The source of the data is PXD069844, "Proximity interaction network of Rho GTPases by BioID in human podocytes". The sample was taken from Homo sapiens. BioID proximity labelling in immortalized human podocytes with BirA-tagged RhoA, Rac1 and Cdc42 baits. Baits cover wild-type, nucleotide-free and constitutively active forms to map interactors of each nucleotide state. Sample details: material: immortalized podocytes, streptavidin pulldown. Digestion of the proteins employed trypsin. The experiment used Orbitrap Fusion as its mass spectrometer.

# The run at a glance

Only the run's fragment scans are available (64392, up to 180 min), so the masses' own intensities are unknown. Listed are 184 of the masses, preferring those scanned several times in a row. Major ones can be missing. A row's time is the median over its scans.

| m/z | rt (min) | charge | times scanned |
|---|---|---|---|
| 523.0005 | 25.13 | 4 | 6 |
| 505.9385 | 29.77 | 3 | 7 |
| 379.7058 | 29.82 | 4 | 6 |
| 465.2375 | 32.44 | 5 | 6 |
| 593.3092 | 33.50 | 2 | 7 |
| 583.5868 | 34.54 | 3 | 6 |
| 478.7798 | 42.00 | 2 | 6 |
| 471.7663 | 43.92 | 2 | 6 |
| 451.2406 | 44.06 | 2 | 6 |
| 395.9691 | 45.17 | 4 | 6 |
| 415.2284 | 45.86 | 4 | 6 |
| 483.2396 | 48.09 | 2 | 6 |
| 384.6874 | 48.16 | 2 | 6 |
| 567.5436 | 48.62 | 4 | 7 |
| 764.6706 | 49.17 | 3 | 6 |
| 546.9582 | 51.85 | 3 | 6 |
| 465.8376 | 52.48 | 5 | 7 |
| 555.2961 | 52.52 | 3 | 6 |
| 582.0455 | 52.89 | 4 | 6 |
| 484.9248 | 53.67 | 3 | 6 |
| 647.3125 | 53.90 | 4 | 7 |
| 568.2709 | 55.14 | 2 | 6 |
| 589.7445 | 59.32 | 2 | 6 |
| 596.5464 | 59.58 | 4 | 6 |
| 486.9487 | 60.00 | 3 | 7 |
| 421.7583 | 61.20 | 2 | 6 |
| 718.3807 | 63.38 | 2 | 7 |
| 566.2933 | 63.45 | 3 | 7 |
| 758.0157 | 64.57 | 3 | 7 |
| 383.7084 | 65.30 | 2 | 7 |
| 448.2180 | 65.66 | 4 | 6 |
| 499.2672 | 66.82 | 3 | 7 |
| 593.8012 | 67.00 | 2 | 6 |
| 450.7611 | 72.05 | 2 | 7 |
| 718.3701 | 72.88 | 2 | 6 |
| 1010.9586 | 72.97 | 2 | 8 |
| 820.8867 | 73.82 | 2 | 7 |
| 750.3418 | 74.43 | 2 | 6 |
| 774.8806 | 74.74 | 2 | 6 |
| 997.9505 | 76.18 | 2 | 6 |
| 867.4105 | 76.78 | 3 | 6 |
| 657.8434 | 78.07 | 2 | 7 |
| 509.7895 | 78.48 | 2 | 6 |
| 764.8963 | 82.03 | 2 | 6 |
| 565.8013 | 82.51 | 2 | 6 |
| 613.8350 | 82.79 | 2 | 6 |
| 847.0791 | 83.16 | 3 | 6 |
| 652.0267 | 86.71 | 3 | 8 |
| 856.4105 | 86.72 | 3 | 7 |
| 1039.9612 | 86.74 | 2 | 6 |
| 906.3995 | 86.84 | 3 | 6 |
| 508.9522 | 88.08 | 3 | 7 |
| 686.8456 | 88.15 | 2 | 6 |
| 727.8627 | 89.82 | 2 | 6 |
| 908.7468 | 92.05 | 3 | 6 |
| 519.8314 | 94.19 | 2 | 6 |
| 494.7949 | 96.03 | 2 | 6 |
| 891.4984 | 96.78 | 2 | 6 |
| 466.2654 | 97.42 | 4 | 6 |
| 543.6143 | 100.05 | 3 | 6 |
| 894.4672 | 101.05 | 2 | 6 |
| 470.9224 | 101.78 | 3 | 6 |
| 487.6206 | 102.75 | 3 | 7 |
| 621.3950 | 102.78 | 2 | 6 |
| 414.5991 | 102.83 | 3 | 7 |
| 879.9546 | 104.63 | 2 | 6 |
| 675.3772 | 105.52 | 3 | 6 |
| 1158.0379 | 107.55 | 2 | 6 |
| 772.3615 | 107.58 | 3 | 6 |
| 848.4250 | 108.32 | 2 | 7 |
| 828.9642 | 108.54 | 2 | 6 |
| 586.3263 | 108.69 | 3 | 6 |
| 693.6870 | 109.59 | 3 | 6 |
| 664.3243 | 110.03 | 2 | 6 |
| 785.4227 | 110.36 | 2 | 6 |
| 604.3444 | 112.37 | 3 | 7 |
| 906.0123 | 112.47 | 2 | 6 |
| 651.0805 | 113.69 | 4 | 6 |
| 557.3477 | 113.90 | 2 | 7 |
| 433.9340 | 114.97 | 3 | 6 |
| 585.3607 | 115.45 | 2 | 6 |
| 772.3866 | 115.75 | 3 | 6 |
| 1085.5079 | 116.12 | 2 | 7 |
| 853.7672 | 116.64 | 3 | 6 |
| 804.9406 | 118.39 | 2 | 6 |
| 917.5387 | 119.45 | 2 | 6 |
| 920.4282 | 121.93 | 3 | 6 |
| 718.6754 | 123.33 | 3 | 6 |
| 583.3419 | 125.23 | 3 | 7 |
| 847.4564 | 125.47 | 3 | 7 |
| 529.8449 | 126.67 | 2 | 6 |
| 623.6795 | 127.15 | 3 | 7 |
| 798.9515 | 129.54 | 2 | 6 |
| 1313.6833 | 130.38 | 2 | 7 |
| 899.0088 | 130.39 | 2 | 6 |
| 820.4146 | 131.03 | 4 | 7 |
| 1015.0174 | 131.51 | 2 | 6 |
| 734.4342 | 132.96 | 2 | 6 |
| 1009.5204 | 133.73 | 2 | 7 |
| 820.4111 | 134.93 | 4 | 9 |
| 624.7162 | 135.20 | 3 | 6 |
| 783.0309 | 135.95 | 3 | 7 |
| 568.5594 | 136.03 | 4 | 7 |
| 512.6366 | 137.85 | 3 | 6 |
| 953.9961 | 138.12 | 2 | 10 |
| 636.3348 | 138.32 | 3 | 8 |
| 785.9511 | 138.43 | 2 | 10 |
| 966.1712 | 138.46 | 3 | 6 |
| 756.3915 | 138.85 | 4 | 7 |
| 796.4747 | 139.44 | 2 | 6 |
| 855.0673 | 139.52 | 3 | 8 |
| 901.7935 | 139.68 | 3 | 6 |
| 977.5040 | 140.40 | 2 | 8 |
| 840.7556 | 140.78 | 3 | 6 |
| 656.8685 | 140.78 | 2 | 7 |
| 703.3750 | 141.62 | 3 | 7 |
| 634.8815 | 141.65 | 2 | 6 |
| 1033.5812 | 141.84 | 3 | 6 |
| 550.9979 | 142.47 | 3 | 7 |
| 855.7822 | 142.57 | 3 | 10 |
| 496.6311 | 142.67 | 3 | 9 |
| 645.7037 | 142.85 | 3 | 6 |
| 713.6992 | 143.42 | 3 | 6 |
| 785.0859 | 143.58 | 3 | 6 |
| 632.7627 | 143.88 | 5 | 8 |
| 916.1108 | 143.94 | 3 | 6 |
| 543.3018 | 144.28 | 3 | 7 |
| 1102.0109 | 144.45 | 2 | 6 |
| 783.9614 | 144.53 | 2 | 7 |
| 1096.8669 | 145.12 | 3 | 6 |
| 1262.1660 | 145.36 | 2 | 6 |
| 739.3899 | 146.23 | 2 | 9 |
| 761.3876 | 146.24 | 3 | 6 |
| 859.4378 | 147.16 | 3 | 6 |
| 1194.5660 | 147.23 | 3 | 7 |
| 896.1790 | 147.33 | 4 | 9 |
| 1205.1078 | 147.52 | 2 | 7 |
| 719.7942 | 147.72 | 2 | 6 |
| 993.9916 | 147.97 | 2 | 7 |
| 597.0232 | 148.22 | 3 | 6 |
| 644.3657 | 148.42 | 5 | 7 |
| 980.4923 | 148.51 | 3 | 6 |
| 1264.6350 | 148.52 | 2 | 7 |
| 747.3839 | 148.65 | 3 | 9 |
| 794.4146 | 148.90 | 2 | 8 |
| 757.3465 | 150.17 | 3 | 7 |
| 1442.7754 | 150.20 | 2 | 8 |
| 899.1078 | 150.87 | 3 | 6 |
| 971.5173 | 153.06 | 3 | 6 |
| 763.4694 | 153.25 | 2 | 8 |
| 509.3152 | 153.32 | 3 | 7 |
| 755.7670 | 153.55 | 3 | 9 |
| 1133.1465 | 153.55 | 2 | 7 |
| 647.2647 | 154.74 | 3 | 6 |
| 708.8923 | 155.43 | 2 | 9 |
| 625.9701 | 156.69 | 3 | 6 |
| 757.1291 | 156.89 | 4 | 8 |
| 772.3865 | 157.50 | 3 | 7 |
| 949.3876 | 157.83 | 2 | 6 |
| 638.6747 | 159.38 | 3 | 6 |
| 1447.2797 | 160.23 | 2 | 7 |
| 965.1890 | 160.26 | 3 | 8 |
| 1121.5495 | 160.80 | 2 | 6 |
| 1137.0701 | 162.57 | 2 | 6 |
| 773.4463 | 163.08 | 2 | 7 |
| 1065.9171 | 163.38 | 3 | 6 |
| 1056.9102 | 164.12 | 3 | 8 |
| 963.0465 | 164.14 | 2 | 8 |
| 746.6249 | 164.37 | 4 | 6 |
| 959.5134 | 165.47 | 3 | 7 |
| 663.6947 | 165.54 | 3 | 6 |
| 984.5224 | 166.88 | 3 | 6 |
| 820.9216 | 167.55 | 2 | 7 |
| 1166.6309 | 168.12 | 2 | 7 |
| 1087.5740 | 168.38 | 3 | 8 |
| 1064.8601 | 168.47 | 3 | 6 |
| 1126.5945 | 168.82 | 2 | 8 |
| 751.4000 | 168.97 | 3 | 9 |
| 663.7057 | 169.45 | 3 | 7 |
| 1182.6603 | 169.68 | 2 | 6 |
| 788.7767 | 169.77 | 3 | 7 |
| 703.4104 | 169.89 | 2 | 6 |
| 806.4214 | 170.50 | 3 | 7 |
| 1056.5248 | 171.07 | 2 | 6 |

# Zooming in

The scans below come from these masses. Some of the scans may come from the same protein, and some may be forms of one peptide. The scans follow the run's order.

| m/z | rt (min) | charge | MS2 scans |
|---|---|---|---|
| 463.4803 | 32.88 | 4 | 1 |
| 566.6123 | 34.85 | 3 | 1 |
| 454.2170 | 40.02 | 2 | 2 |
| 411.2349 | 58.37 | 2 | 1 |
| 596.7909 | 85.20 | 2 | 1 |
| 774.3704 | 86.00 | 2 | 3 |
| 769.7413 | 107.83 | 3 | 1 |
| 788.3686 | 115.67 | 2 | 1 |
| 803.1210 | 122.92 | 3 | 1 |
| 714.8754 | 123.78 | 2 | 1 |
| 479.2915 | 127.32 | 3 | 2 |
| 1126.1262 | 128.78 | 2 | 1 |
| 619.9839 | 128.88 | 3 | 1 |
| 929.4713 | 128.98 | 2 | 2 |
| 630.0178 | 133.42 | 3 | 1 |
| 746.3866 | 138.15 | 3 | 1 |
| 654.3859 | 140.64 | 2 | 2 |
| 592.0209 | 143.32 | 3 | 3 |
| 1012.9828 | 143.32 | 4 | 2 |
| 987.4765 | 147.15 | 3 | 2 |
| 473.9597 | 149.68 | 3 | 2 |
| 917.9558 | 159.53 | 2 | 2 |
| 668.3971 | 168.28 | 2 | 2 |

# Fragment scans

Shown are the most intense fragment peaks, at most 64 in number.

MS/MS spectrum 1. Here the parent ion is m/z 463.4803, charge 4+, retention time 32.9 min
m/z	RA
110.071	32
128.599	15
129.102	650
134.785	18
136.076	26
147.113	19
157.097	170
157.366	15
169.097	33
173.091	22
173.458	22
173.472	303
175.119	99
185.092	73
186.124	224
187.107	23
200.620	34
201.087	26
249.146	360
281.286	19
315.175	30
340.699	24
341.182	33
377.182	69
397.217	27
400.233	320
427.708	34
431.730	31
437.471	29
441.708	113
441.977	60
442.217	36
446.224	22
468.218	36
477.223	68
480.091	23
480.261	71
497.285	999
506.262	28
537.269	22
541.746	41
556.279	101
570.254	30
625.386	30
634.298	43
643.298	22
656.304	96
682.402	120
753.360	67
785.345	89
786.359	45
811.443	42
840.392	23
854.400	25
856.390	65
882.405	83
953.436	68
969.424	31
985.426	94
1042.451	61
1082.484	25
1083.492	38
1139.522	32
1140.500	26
Ions assigned: y1 175.12, y3 400.23, y3 2+ 200.62, y4 497.29, y4 2+ 249.15, y5 625.39, y6 682.40, y7 811.44, y9 2+ 506.26, y14 3+ 537.27, y15 3+ 556.28, b2 185.09, b8 840.39, b9 969.42, y4-NH3 480.26, y7-H2O 2+ 397.22, a2 157.10, EA-CO internal 173.09, GK internal 186.12, EA internal 201.09
Suggested sequence: SPGTRPEDEAEGKPPQR [99%]
From: Sodium- and chloride-dependent taurine transporter (SLC6A6, P31641)

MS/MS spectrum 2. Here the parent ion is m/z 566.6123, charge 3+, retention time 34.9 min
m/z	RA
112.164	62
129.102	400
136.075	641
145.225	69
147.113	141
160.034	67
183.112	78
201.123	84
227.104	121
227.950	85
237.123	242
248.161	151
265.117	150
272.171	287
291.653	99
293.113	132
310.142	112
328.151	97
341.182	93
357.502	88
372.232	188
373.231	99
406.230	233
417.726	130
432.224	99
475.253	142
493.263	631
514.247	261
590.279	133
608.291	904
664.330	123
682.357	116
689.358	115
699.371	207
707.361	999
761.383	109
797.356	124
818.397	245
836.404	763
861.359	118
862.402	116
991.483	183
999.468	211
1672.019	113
Ions assigned: y1 147.11, y2 248.16, y4 406.23, y5 493.26, y6 608.29, y7 707.36, y8 836.40, y9 999.47, b2 2+ 129.10, b6 699.37, b8 991.48, y5-H2O 475.25, y6-H2O 590.28, y7-H2O 689.36, y8-H2O 818.40, b6-H2O 2+ 341.18, PE internal 227.10, TY-CO internal 237.12, TY internal 265.12, YE internal 293.11, PET-H2O internal 310.14, PET internal 328.15, imm Y 136.08
Suggested sequence: KKDPETYEVDSGTTK [99%]
From: DNA-directed RNA polymerase I subunit RPA43 (POLR1F, Q3B726)

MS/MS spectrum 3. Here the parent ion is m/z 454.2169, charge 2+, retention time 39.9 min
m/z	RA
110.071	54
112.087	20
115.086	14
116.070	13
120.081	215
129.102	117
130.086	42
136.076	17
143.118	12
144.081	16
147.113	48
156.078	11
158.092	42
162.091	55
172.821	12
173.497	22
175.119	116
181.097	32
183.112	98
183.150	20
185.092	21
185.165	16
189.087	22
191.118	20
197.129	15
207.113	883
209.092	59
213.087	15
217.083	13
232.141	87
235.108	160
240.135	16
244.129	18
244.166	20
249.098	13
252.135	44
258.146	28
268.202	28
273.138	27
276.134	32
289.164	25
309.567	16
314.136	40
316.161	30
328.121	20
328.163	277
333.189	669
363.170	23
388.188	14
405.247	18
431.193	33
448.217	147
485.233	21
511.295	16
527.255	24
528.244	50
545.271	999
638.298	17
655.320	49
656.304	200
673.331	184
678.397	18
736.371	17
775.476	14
Ions assigned: y1 175.12, y2 232.14, y3 333.19, y4 448.22, y5 545.27, y5 2+ 273.14, y6 673.33, b2 235.11, b3 363.17, y1-NH3 158.09, y3-NH3 316.16, y4-NH3 431.19, y5-H2O 527.26, y5-NH3 528.24, y6-H2O 655.32, y6-NH3 656.30, y6-H2O 2+ 328.16, a2 207.11, PD-CO internal 185.09, DT-CO internal 189.09, PD internal 213.09, DT internal 217.08, FQ internal 276.13, PDT internal 314.14, imm R-NH3 112.09, imm F 120.08
Suggested sequence: SFQPDTGR [99%]
From: Pyruvate carboxylase, mitochondrial (PC, P11498)

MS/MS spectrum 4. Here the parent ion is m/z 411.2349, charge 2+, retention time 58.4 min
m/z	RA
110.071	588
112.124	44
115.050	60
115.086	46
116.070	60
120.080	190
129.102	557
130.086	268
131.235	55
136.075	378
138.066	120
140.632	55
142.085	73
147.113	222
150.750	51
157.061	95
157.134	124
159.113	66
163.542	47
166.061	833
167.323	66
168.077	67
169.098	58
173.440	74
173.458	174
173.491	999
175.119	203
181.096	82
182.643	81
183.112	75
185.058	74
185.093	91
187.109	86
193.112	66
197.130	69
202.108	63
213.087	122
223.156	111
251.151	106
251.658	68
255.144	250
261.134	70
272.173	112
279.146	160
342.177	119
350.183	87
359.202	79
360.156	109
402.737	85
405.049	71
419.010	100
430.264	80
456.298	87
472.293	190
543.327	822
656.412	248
Ions assigned: y1 175.12, y2 272.17, y3 359.20, y4 472.29, y5 543.33, y6 656.41, b1 166.06, b2 279.15, b3 350.18, y2-NH3 255.14, y3-NH3 342.18, b2-H2O 261.13, a1 138.07, a2 251.15, SP internal 185.09, imm H 110.07
Suggested sequence: (+27.99)-HIALSPR [85%]; alternatively anything else [15%]
From: DNA-directed RNA polymerase I subunit RPA43 (POLR1F, Q3B726) (or a close relative)

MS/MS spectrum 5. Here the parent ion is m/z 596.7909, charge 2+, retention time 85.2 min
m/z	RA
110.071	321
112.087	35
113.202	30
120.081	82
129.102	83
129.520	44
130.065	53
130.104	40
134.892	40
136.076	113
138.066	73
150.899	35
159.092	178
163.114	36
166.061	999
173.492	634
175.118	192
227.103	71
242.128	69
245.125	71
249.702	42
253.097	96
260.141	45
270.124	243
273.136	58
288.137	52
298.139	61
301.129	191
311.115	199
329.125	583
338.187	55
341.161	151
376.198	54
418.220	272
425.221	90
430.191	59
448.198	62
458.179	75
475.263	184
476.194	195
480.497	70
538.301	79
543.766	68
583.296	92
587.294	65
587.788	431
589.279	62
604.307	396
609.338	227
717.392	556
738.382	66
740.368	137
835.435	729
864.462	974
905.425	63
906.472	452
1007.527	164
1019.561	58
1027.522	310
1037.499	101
Ions assigned: y1 175.12, y3 376.20, y4 475.26, y5 604.31, y6 717.39, y7 864.46, y8 1027.52, b1 166.06, b2 329.13, b3 476.19, b4 589.28, y2-NH3 245.13, b2-H2O 311.12, b3-H2O 458.18, a1 138.07, a2 301.13, a3 448.20, precursor-H2O 2+ 587.79, EVNS internal 430.19, imm H 110.07, imm R-NH3 112.09, imm F 120.08, imm Y 136.08
Suggested sequence: (+27.99)-HYFIEVNSR [90%]
From: Pyruvate carboxylase, mitochondrial (PC, P11498)

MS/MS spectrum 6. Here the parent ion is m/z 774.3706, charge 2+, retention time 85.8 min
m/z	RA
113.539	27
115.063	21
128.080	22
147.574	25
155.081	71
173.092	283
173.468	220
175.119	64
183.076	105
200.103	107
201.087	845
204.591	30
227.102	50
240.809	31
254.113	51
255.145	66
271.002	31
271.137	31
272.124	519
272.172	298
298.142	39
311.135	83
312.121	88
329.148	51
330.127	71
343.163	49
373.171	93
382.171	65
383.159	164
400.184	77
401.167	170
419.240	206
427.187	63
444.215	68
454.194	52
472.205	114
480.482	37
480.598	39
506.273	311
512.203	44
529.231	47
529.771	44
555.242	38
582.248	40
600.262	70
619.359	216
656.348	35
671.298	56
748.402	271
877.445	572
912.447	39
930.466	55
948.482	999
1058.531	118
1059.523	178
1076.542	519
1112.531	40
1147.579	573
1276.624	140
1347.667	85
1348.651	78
Ions assigned: y1 175.12, y2 272.17, y3 419.24, y4 506.27, y5 619.36, y6 748.40, y7 877.45, y8 948.48, y9 1076.54, y10 1147.58, y11 1276.62, y12 1347.67, b2 201.09, b3 272.12, b4 401.17, b5 472.21, b6 600.26, b7 671.30, y2-NH3 255.15, y8-H2O 930.47, y9-H2O 1058.53, y9-NH3 1059.52, y9-H2O 2+ 529.77, b2-H2O 183.08, b3-H2O 254.11, b4-H2O 383.16, b5-H2O 454.19, b6-H2O 582.25, a2 173.09, a4 373.17, AQ internal 200.10, EAQ-H2O internal 311.14, EAQ internal 329.15, AEAQ internal 400.18
Suggested sequence: AEAEAQAEELSFPR [99%]
From: Pyruvate carboxylase, mitochondrial (PC, P11498)

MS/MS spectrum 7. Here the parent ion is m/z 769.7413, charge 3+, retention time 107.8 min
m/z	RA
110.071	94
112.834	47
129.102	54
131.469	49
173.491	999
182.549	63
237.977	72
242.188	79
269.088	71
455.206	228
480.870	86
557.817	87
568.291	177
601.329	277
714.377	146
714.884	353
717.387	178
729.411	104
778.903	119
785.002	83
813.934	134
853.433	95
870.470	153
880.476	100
Ions assigned: y5 601.33, y6 729.41, y11 2+ 557.82, y14 2+ 714.38, y17 2+ 813.93, y18 2+ 870.47, b4 455.21, b5 568.29, b9 880.48, imm H 110.07
Suggested sequence: (+27.99)-FAAHLIAGAPSEGSGALKPELSR [30%]; alternatively anything else [70%]
From: Nucleolar complex protein 3 homolog (NOC3L, Q8WTT2), if the peptide is right

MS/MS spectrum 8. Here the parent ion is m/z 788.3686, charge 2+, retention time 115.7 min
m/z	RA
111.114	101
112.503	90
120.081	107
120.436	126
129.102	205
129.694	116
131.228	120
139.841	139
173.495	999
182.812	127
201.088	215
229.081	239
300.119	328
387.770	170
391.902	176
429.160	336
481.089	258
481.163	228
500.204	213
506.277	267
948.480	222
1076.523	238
Ions assigned: y4 506.28, y8 948.48, y9 1076.52, b2 229.08, b3 300.12, b4 429.16, b5 500.20, a2 201.09, imm F 120.08
Suggested sequence: (+27.99)-AEAEAQAEELSFPR [40%]; alternatively anything else [60%]
From: Pyruvate carboxylase, mitochondrial (PC, P11498), if the peptide is right

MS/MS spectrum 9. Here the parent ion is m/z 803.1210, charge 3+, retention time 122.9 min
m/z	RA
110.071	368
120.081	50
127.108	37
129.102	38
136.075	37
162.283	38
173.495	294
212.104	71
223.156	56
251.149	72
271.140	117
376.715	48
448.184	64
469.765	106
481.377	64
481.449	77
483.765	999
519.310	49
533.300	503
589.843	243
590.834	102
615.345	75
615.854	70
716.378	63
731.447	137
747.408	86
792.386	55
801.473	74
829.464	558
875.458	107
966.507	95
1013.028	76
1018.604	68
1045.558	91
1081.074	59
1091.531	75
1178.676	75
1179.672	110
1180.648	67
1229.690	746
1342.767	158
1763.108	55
Ions assigned: y7 731.45, y10 1018.60, y12 1229.69, y12 2+ 615.35, y13 1342.77, b6 716.38, b7 829.46, b8 2+ 483.77, b9 2+ 533.30, b10 1178.68, b10 2+ 589.84, a7 801.47, PN internal 212.10, imm H 110.07
Suggested sequence: RLC(+58.01)TLALHVLPNSSIGILATTR [90%]
From: Nucleolar complex protein 3 homolog (NOC3L, Q8WTT2)

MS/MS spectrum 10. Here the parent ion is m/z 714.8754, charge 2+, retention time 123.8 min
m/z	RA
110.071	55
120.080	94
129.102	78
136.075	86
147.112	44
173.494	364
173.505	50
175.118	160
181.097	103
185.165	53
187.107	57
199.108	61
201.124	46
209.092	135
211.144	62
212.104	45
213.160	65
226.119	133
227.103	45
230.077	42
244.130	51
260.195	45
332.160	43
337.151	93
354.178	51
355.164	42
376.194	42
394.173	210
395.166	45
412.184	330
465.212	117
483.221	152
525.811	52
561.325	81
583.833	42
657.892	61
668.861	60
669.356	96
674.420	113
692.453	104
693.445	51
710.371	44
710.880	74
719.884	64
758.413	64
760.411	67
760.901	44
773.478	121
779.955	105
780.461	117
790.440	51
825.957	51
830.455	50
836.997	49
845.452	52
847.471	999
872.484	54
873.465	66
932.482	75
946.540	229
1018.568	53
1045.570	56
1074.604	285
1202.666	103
Ions assigned: y1 175.12, y7 847.47, y8 946.54, y10 1074.60, y11 1202.67, b2 227.10, b3 355.16, b4 412.18, b5 483.22, y7-NH3 830.46, b2-H2O 209.09, b3-H2O 337.15, b4-H2O 394.17, b5-H2O 465.21, a2 199.11, PQ internal 226.12, PAY internal 332.16, PQGA internal 354.18, imm Y 136.08
Suggested sequence: (+27.99)-TPQGAVPAYLLDR [80%]; alternatively T(+27.99)PQGAVPAYLLDR [5%]; alternatively anything else [15%]
The fragments leave the site open.
From: Ribosome biogenesis protein NSA2 homolog (NSA2, O95478)

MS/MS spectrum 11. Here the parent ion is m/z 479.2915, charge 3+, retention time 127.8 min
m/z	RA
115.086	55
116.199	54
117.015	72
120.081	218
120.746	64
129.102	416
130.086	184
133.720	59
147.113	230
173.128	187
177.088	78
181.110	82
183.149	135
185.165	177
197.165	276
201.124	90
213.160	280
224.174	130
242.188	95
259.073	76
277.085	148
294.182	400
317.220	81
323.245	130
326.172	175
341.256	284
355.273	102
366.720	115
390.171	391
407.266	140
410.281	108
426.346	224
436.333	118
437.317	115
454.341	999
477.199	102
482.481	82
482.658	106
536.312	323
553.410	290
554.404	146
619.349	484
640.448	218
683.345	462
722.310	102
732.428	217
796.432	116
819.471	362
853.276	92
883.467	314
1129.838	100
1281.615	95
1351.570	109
Ions assigned: y1 147.11, y2 294.18, y3 407.27, y4 536.31, y5 683.35, y6 796.43, y7 883.47, b2 242.19, b3 341.26, b4 454.34, b5 553.41, b6 640.45, y1-H2O 129.10, y1-NH3 130.09, y5-CH4SO 619.35, y6-CH4SO 732.43, b2-H2O 224.17, b3-H2O 323.25, b4-H2O 436.33, b4-NH3 437.32, a4 426.35, SL-CO internal 173.13, LV-CO internal 185.17, SL internal 201.12, LV internal 213.16, M(+15.99)E-H2O internal 259.07, M(+15.99)E internal 277.09, LM(+15.99)E internal 390.17, imm F 120.08
Suggested sequence: KLVIVSLM(+15.99)ELFK [99%]
From: Nucleolar complex protein 3 homolog (NOC3L, Q8WTT2)

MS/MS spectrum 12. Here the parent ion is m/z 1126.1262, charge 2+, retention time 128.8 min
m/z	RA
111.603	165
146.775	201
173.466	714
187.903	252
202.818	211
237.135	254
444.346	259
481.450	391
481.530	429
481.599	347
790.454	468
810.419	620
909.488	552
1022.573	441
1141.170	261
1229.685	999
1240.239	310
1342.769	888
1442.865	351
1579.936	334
Relative to scan 9, this peptide measures about 156.10 Da lighter. The peaks in common include that scan's y12 and y13. Shifted by that mass: that scan's b10 to 1022.57 (b9 here).
Ions assigned: y12 1229.69, y13 1342.77, b7 810.42, b8 909.49, b9 1022.57, HV internal 237.14
Suggested sequence: LC(+58.01)TLALHVLPNSSIGILATTR [60%]; alternatively anything else [40%]
From: Nucleolar complex protein 3 homolog (NOC3L, Q8WTT2), if the peptide is right

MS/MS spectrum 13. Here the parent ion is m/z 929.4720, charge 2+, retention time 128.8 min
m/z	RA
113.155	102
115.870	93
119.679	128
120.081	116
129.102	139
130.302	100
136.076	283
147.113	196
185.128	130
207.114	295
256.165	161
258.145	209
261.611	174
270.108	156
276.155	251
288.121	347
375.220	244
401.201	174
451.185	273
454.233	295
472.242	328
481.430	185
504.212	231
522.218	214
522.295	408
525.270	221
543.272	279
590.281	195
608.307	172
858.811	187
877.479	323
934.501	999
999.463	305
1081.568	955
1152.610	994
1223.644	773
Ions assigned: y1 147.11, y2 276.16, y3 375.22, y4 522.30, y8 877.48, y9 934.50, y10 1081.57, y11 1152.61, y12 1223.64, b4 451.19, b5 522.22, y1-H2O 129.10, y2-H2O 258.15, b5-H2O 504.21, a2 207.11, AL internal 185.13, ALA internal 256.17, SEA-H2O internal 270.11, SEA internal 288.12, SEAL internal 401.20, imm F 120.08, imm Y 136.08
Suggested sequence: AYSEALAAFGNGALFVEK [99%]
From: Pyruvate carboxylase, mitochondrial (PC, P11498)

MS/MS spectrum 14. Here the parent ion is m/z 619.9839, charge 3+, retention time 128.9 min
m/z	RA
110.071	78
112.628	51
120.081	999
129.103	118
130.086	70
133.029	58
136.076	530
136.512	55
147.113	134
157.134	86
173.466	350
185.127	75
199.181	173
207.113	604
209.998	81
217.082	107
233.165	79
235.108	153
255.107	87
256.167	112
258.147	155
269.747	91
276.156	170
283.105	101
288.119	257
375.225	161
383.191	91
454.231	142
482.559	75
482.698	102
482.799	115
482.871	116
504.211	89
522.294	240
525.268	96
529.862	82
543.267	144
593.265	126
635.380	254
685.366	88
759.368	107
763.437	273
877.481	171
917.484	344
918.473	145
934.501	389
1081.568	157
The same neutral mass as scan 13, at another charge and at about the same time. Recurring here: that scan's y1, y2, y3, y4, y8, y9 and y10.
Ions assigned: y1 147.11, y2 276.16, y3 375.23, y4 522.29, y5 635.38, y7 763.44, y8 877.48, y9 934.50, y10 1081.57, b2 235.11, y1-H2O 129.10, y1-NH3 130.09, y2-H2O 258.15, b5-H2O 504.21, b8-H2O 759.37, a2 207.11, AL-CO internal 157.13, AL internal 185.13, SE internal 217.08, ALA internal 256.17, SEA internal 288.12, imm F 120.08, imm Y 136.08
Suggested sequence: AYSEALAAFGNGALFVEK [99%]
From: Pyruvate carboxylase, mitochondrial (PC, P11498)

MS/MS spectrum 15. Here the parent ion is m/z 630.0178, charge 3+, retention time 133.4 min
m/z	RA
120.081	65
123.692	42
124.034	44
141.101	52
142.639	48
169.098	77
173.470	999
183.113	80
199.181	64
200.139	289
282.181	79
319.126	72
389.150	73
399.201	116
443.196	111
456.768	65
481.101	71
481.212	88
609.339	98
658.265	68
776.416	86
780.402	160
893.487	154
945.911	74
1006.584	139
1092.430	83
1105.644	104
Ions assigned: y3 399.20, y5 609.34, y7 780.40, y8 893.49, y9 1006.58, y10 1105.64, b3 389.15, a2 200.14, PAL internal 282.18, LC(+58.01)PA internal 443.20
Suggested sequence: NLC(+58.01)PALIVILGNPIHDK [90%]
From: Brefeldin A-inhibited guanine nucleotide-exchange protein 3 (ARFGEF3, Q5TH69)

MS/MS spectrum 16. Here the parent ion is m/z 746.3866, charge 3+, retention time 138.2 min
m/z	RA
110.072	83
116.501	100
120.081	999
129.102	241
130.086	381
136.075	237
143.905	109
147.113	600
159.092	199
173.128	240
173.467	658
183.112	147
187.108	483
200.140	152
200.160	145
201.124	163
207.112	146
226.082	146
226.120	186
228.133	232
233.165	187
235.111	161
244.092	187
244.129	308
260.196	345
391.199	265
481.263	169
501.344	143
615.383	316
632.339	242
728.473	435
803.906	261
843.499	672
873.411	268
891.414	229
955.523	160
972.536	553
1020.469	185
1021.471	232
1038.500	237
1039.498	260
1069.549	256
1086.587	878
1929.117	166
Ions assigned: y1 147.11, y2 260.20, y4 501.34, y5 615.38, y6 728.47, y7 843.50, y8 972.54, y9 1086.59, b2 244.13, b3 391.20, b5 632.34, b8 891.41, b9 1038.50, y1-H2O 129.10, y1-NH3 130.09, y8-NH3 955.52, y9-NH3 1069.55, b2-H2O 226.12, b8-H2O 873.41, b9-H2O 1020.47, b9-NH3 1021.47, LN-CO internal 200.14, NE-H2O internal 226.08, LN internal 228.13, NE internal 244.09, imm F 120.08, b9 13C 1039.50
Suggested sequence: GK(+58.01)FLQGDSFLNEDLNQLIK [75%]; alternatively anything else [25%]
From: Nucleolar complex protein 3 homolog (NOC3L, Q8WTT2), if the peptide is right

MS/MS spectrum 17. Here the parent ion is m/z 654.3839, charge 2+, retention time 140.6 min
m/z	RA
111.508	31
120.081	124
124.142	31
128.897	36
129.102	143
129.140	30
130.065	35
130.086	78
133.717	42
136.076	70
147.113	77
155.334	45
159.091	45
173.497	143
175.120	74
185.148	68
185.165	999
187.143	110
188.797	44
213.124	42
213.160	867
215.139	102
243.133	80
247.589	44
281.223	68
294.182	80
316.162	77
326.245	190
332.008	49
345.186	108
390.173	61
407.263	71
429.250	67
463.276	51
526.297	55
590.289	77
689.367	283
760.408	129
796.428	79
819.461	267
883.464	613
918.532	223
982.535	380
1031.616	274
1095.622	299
Relative to scan 11, the neutral mass is about 128.10 Da lighter. Shared peaks include scan 11's y1, y2, y3, y6 and y7. Moved by the same mass: that scan's b3 to 213.16 (b2 here), b4 to 326.25 (b3 here).
Ions assigned: y1 147.11, y2 294.18, y3 407.26, y6 796.43, y7 883.46, y8 982.54, y9 1095.62, b2 213.16, b3 326.25, y1-H2O 129.10, y1-NH3 130.09, y7-CH4SO 819.46, y8-CH4SO 918.53, y9-CH4SO 1031.62, a2 185.17, EL-CO internal 215.14, EL internal 243.13, LM(+15.99)E internal 390.17, imm F 120.08
Suggested sequence: LVIVSLM(+15.99)ELFK [99%]
From: Nucleolar complex protein 3 homolog (NOC3L, Q8WTT2)

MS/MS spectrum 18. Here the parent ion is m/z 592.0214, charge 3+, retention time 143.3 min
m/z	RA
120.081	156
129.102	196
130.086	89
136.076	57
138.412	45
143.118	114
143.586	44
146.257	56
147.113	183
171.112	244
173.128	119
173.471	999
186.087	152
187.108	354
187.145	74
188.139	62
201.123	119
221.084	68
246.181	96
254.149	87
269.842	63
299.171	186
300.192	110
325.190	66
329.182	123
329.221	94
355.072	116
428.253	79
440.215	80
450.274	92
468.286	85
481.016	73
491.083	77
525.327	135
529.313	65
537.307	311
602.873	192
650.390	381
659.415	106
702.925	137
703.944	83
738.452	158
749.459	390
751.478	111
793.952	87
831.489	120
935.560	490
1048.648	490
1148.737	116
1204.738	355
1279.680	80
Ions assigned: y1 147.11, y2 246.18, y4 450.27, y5 537.31, y6 650.39, y7 749.46, y8 935.56, y8 2+ 468.29, y9 1048.65, y11 1204.74, y11 2+ 602.87, y12 2+ 659.42, y13 2+ 702.93, y14 2+ 738.45, b2 171.11, b3 299.17, y1-H2O 129.10, y1-NH3 130.09, y15-NH3 2+ 793.95, b5-NH3 440.22, a2 143.12, SL-CO internal 173.13, GQ internal 186.09, SL internal 201.12, IK(+58.01) internal 300.19, ASLG internal 329.18, imm F 120.08
Suggested sequence: LGQASLGVIK(+58.01)VISGFVK [75%]; alternatively anything else [25%]
From: Nucleolar complex protein 3 homolog (NOC3L, Q8WTT2), if the peptide is right

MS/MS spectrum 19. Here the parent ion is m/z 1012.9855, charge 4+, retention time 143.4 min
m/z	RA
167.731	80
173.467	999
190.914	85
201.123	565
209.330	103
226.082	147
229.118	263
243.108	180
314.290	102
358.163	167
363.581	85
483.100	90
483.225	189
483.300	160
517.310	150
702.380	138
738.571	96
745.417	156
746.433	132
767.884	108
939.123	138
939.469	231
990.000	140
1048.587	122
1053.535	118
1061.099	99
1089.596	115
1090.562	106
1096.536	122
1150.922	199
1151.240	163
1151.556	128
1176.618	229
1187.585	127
Ions assigned: y4 517.31, y6 745.42, y9 1089.60, y10 1176.62, y12 2+ 702.38, y18 2+ 990.00, y25 3+ 939.12, b2 229.12, b3 358.16, a2 201.12
Suggested sequence: DIENQYETQITQIEHEVSSSGQEVQSSAK(+58.01)EVTQLR [40%]; alternatively anything else [60%]
From: Keratin, type I cytoskeletal 9 (KRT9, P35527) (or a close relative), a common contaminant, if the peptide is right

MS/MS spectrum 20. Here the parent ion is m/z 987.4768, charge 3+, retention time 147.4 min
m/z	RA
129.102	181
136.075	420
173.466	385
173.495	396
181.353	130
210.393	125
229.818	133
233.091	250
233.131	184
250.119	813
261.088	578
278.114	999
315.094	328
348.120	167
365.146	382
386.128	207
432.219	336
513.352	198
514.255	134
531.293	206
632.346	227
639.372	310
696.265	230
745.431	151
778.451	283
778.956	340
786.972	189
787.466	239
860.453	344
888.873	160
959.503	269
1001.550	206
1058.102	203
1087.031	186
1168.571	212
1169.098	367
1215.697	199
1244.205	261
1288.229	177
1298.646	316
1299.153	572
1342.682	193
Ions assigned: y4 432.22, y5 531.29, y6 632.35, y7 745.43, y8 860.45, y9 959.50, y19 2+ 1087.03, y20 2+ 1168.57, y22 2+ 1298.65, b2 278.11, b3 365.15, y1-H2O 129.10, y5-NH3 514.26, b2-NH3 261.09, b3-NH3 348.12, a2 250.12, imm Y 136.08, y22 2+ 13C 1299.15
Suggested sequence: NYSPYYNTIDDLK(+58.01)DQIVDLTVGNNK [30%]; alternatively anything else [70%]
From: Keratin, type I cytoskeletal 9 (KRT9, P35527) (or a close relative), a common contaminant, if the peptide is right

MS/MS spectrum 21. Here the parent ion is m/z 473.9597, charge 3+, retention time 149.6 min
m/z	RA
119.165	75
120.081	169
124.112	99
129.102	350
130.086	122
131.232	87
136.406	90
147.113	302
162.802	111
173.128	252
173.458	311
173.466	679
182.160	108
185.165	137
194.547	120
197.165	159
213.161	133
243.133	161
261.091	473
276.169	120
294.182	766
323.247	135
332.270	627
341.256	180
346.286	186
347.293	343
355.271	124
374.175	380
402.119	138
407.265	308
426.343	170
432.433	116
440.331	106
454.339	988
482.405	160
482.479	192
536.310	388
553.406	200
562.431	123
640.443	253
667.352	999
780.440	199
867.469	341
Relative to scan 11, this peptide measures about 16.00 Da lighter. Recurring here: that scan's b3, b4, b5, b6, y1, y2, y3 and y4. Moved by the same mass: that scan's y5 to 667.35, y6 to 780.44, y7 to 867.47.
Ions assigned: y1 147.11, y2 294.18, y3 407.27, y4 536.31, y5 667.35, y6 780.44, y7 867.47, b3 341.26, b4 454.34, b5 553.41, b6 640.44, y1-H2O 129.10, y1-NH3 130.09, y2-H2O 276.17, b3-H2O 323.25, a4 426.34, LV-CO internal 185.17, LV internal 213.16, EL internal 243.13, ME internal 261.09, LME internal 374.18, imm F 120.08
Suggested sequence: KLVIVSLMELFK [99%]
From: Nucleolar complex protein 3 homolog (NOC3L, Q8WTT2)

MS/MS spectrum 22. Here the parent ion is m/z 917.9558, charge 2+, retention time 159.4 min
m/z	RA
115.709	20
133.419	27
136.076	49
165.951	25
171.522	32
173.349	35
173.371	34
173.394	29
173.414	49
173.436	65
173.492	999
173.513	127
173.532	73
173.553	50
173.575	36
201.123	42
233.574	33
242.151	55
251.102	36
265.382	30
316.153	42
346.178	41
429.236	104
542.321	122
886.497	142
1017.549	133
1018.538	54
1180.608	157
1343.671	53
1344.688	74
Ions assigned: y8 886.50, y9 1017.55, y10 1180.61, y11 1343.67, b2 251.10, b3-H2O 346.18, GLA internal 242.15, imm Y 136.08
Suggested sequence: YSLQYYMGLAEELVR [90%]
From: Pyruvate carboxylase, mitochondrial (PC, P11498)

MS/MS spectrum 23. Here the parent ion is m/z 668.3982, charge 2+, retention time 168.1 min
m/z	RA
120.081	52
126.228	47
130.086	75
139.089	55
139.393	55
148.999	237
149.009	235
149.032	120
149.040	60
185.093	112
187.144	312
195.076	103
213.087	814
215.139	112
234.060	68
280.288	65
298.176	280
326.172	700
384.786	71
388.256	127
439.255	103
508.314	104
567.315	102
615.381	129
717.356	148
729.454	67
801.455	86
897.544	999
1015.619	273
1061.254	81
Ions assigned: y4 388.26, y7 729.45, y9 897.54, b2 213.09, b3 326.17, b4 439.26, y1-NH3 130.09, b2-H2O 195.08, a2 185.09, a3 298.18, PAVLEG internal 567.32
Suggested sequence: (+27.99)-SPLLPAVLEGLAK [35%]; alternatively anything else [65%]
From: Nucleolar complex protein 3 homolog (NOC3L, Q8WTT2), if the peptide is right

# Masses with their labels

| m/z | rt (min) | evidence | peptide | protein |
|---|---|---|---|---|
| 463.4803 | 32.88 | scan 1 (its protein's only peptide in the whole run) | SPGTRPEDEAEGKPPQR | SLC6A6 (rests on one peptide) |
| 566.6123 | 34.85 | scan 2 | KKDPETYEVDSGTTK | POLR1F |
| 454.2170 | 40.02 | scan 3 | SFQPDTGR | PC |
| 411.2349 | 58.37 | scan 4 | (+27.99)-HIALSPR | POLR1F (or a close relative) |
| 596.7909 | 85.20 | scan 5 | (+27.99)-HYFIEVNSR | PC |
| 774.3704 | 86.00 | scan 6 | AEAEAQAEELSFPR | PC |
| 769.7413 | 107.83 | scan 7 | (+27.99)-FAAHLIAGAPSEGSGALKPELSR (only a guess) | NOC3L, if the peptide is right |
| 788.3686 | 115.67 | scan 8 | (+27.99)-AEAEAQAEELSFPR (only a guess) | PC, if the peptide is right |
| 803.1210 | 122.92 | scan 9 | RLC(+58.01)TLALHVLPNSSIGILATTR | NOC3L |
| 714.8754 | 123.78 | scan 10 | (+27.99)-TPQGAVPAYLLDR (site uncertain) | NSA2 |
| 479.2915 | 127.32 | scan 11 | KLVIVSLM(+15.99)ELFK | NOC3L |
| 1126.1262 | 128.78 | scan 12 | LC(+58.01)TLALHVLPNSSIGILATTR (uncertain) | NOC3L, if the peptide is right |
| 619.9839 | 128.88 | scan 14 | AYSEALAAFGNGALFVEK | PC |
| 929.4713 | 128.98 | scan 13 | AYSEALAAFGNGALFVEK | PC |
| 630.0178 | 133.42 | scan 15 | NLC(+58.01)PALIVILGNPIHDK | ARFGEF3 |
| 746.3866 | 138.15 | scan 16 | GK(+58.01)FLQGDSFLNEDLNQLIK (uncertain) | NOC3L, if the peptide is right |
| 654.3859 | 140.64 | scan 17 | LVIVSLM(+15.99)ELFK | NOC3L |
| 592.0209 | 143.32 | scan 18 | LGQASLGVIK(+58.01)VISGFVK (uncertain) | NOC3L, if the peptide is right |
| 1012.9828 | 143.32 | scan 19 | DIENQYETQITQIEHEVSSSGQEVQSSAK(+58.01)EVTQLR (only a guess) | KRT9 (or a close relative), a contaminant, if the peptide is right |
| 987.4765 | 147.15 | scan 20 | NYSPYYNTIDDLK(+58.01)DQIVDLTVGNNK (only a guess) | KRT9 (or a close relative), a contaminant, if the peptide is right |
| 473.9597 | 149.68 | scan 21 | KLVIVSLMELFK | NOC3L |
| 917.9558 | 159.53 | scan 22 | YSLQYYMGLAEELVR | PC |
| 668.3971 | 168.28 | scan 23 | (+27.99)-SPLLPAVLEGLAK (only a guess) | NOC3L, if the peptide is right |

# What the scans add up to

- Scans 2 and 4: 2 peptides of DNA-directed RNA polymerase I subunit RPA43 (POLR1F, Q3B726). These scans cover residues 56-62 and 232-246 of its 338 residues. 1 of the peptides could also come from a close relative.
- Scans 3, 5, 6, 13, 14 and 22: 5 peptides of Pyruvate carboxylase, mitochondrial (PC, P11498). These scans cover residues 220-237, 320-328, 386-393, 718-732 and 929-942 of its 1178 residues. Scan 8 may belong here too.
- Scans 9, 11, 17 and 21: 3 peptides of Nucleolar complex protein 3 homolog (NOC3L, Q8WTT2). These scans cover residues 256-267 and 629-650 of its 800 residues. Scans 7, 12, 16, 18 and 23 may belong here too.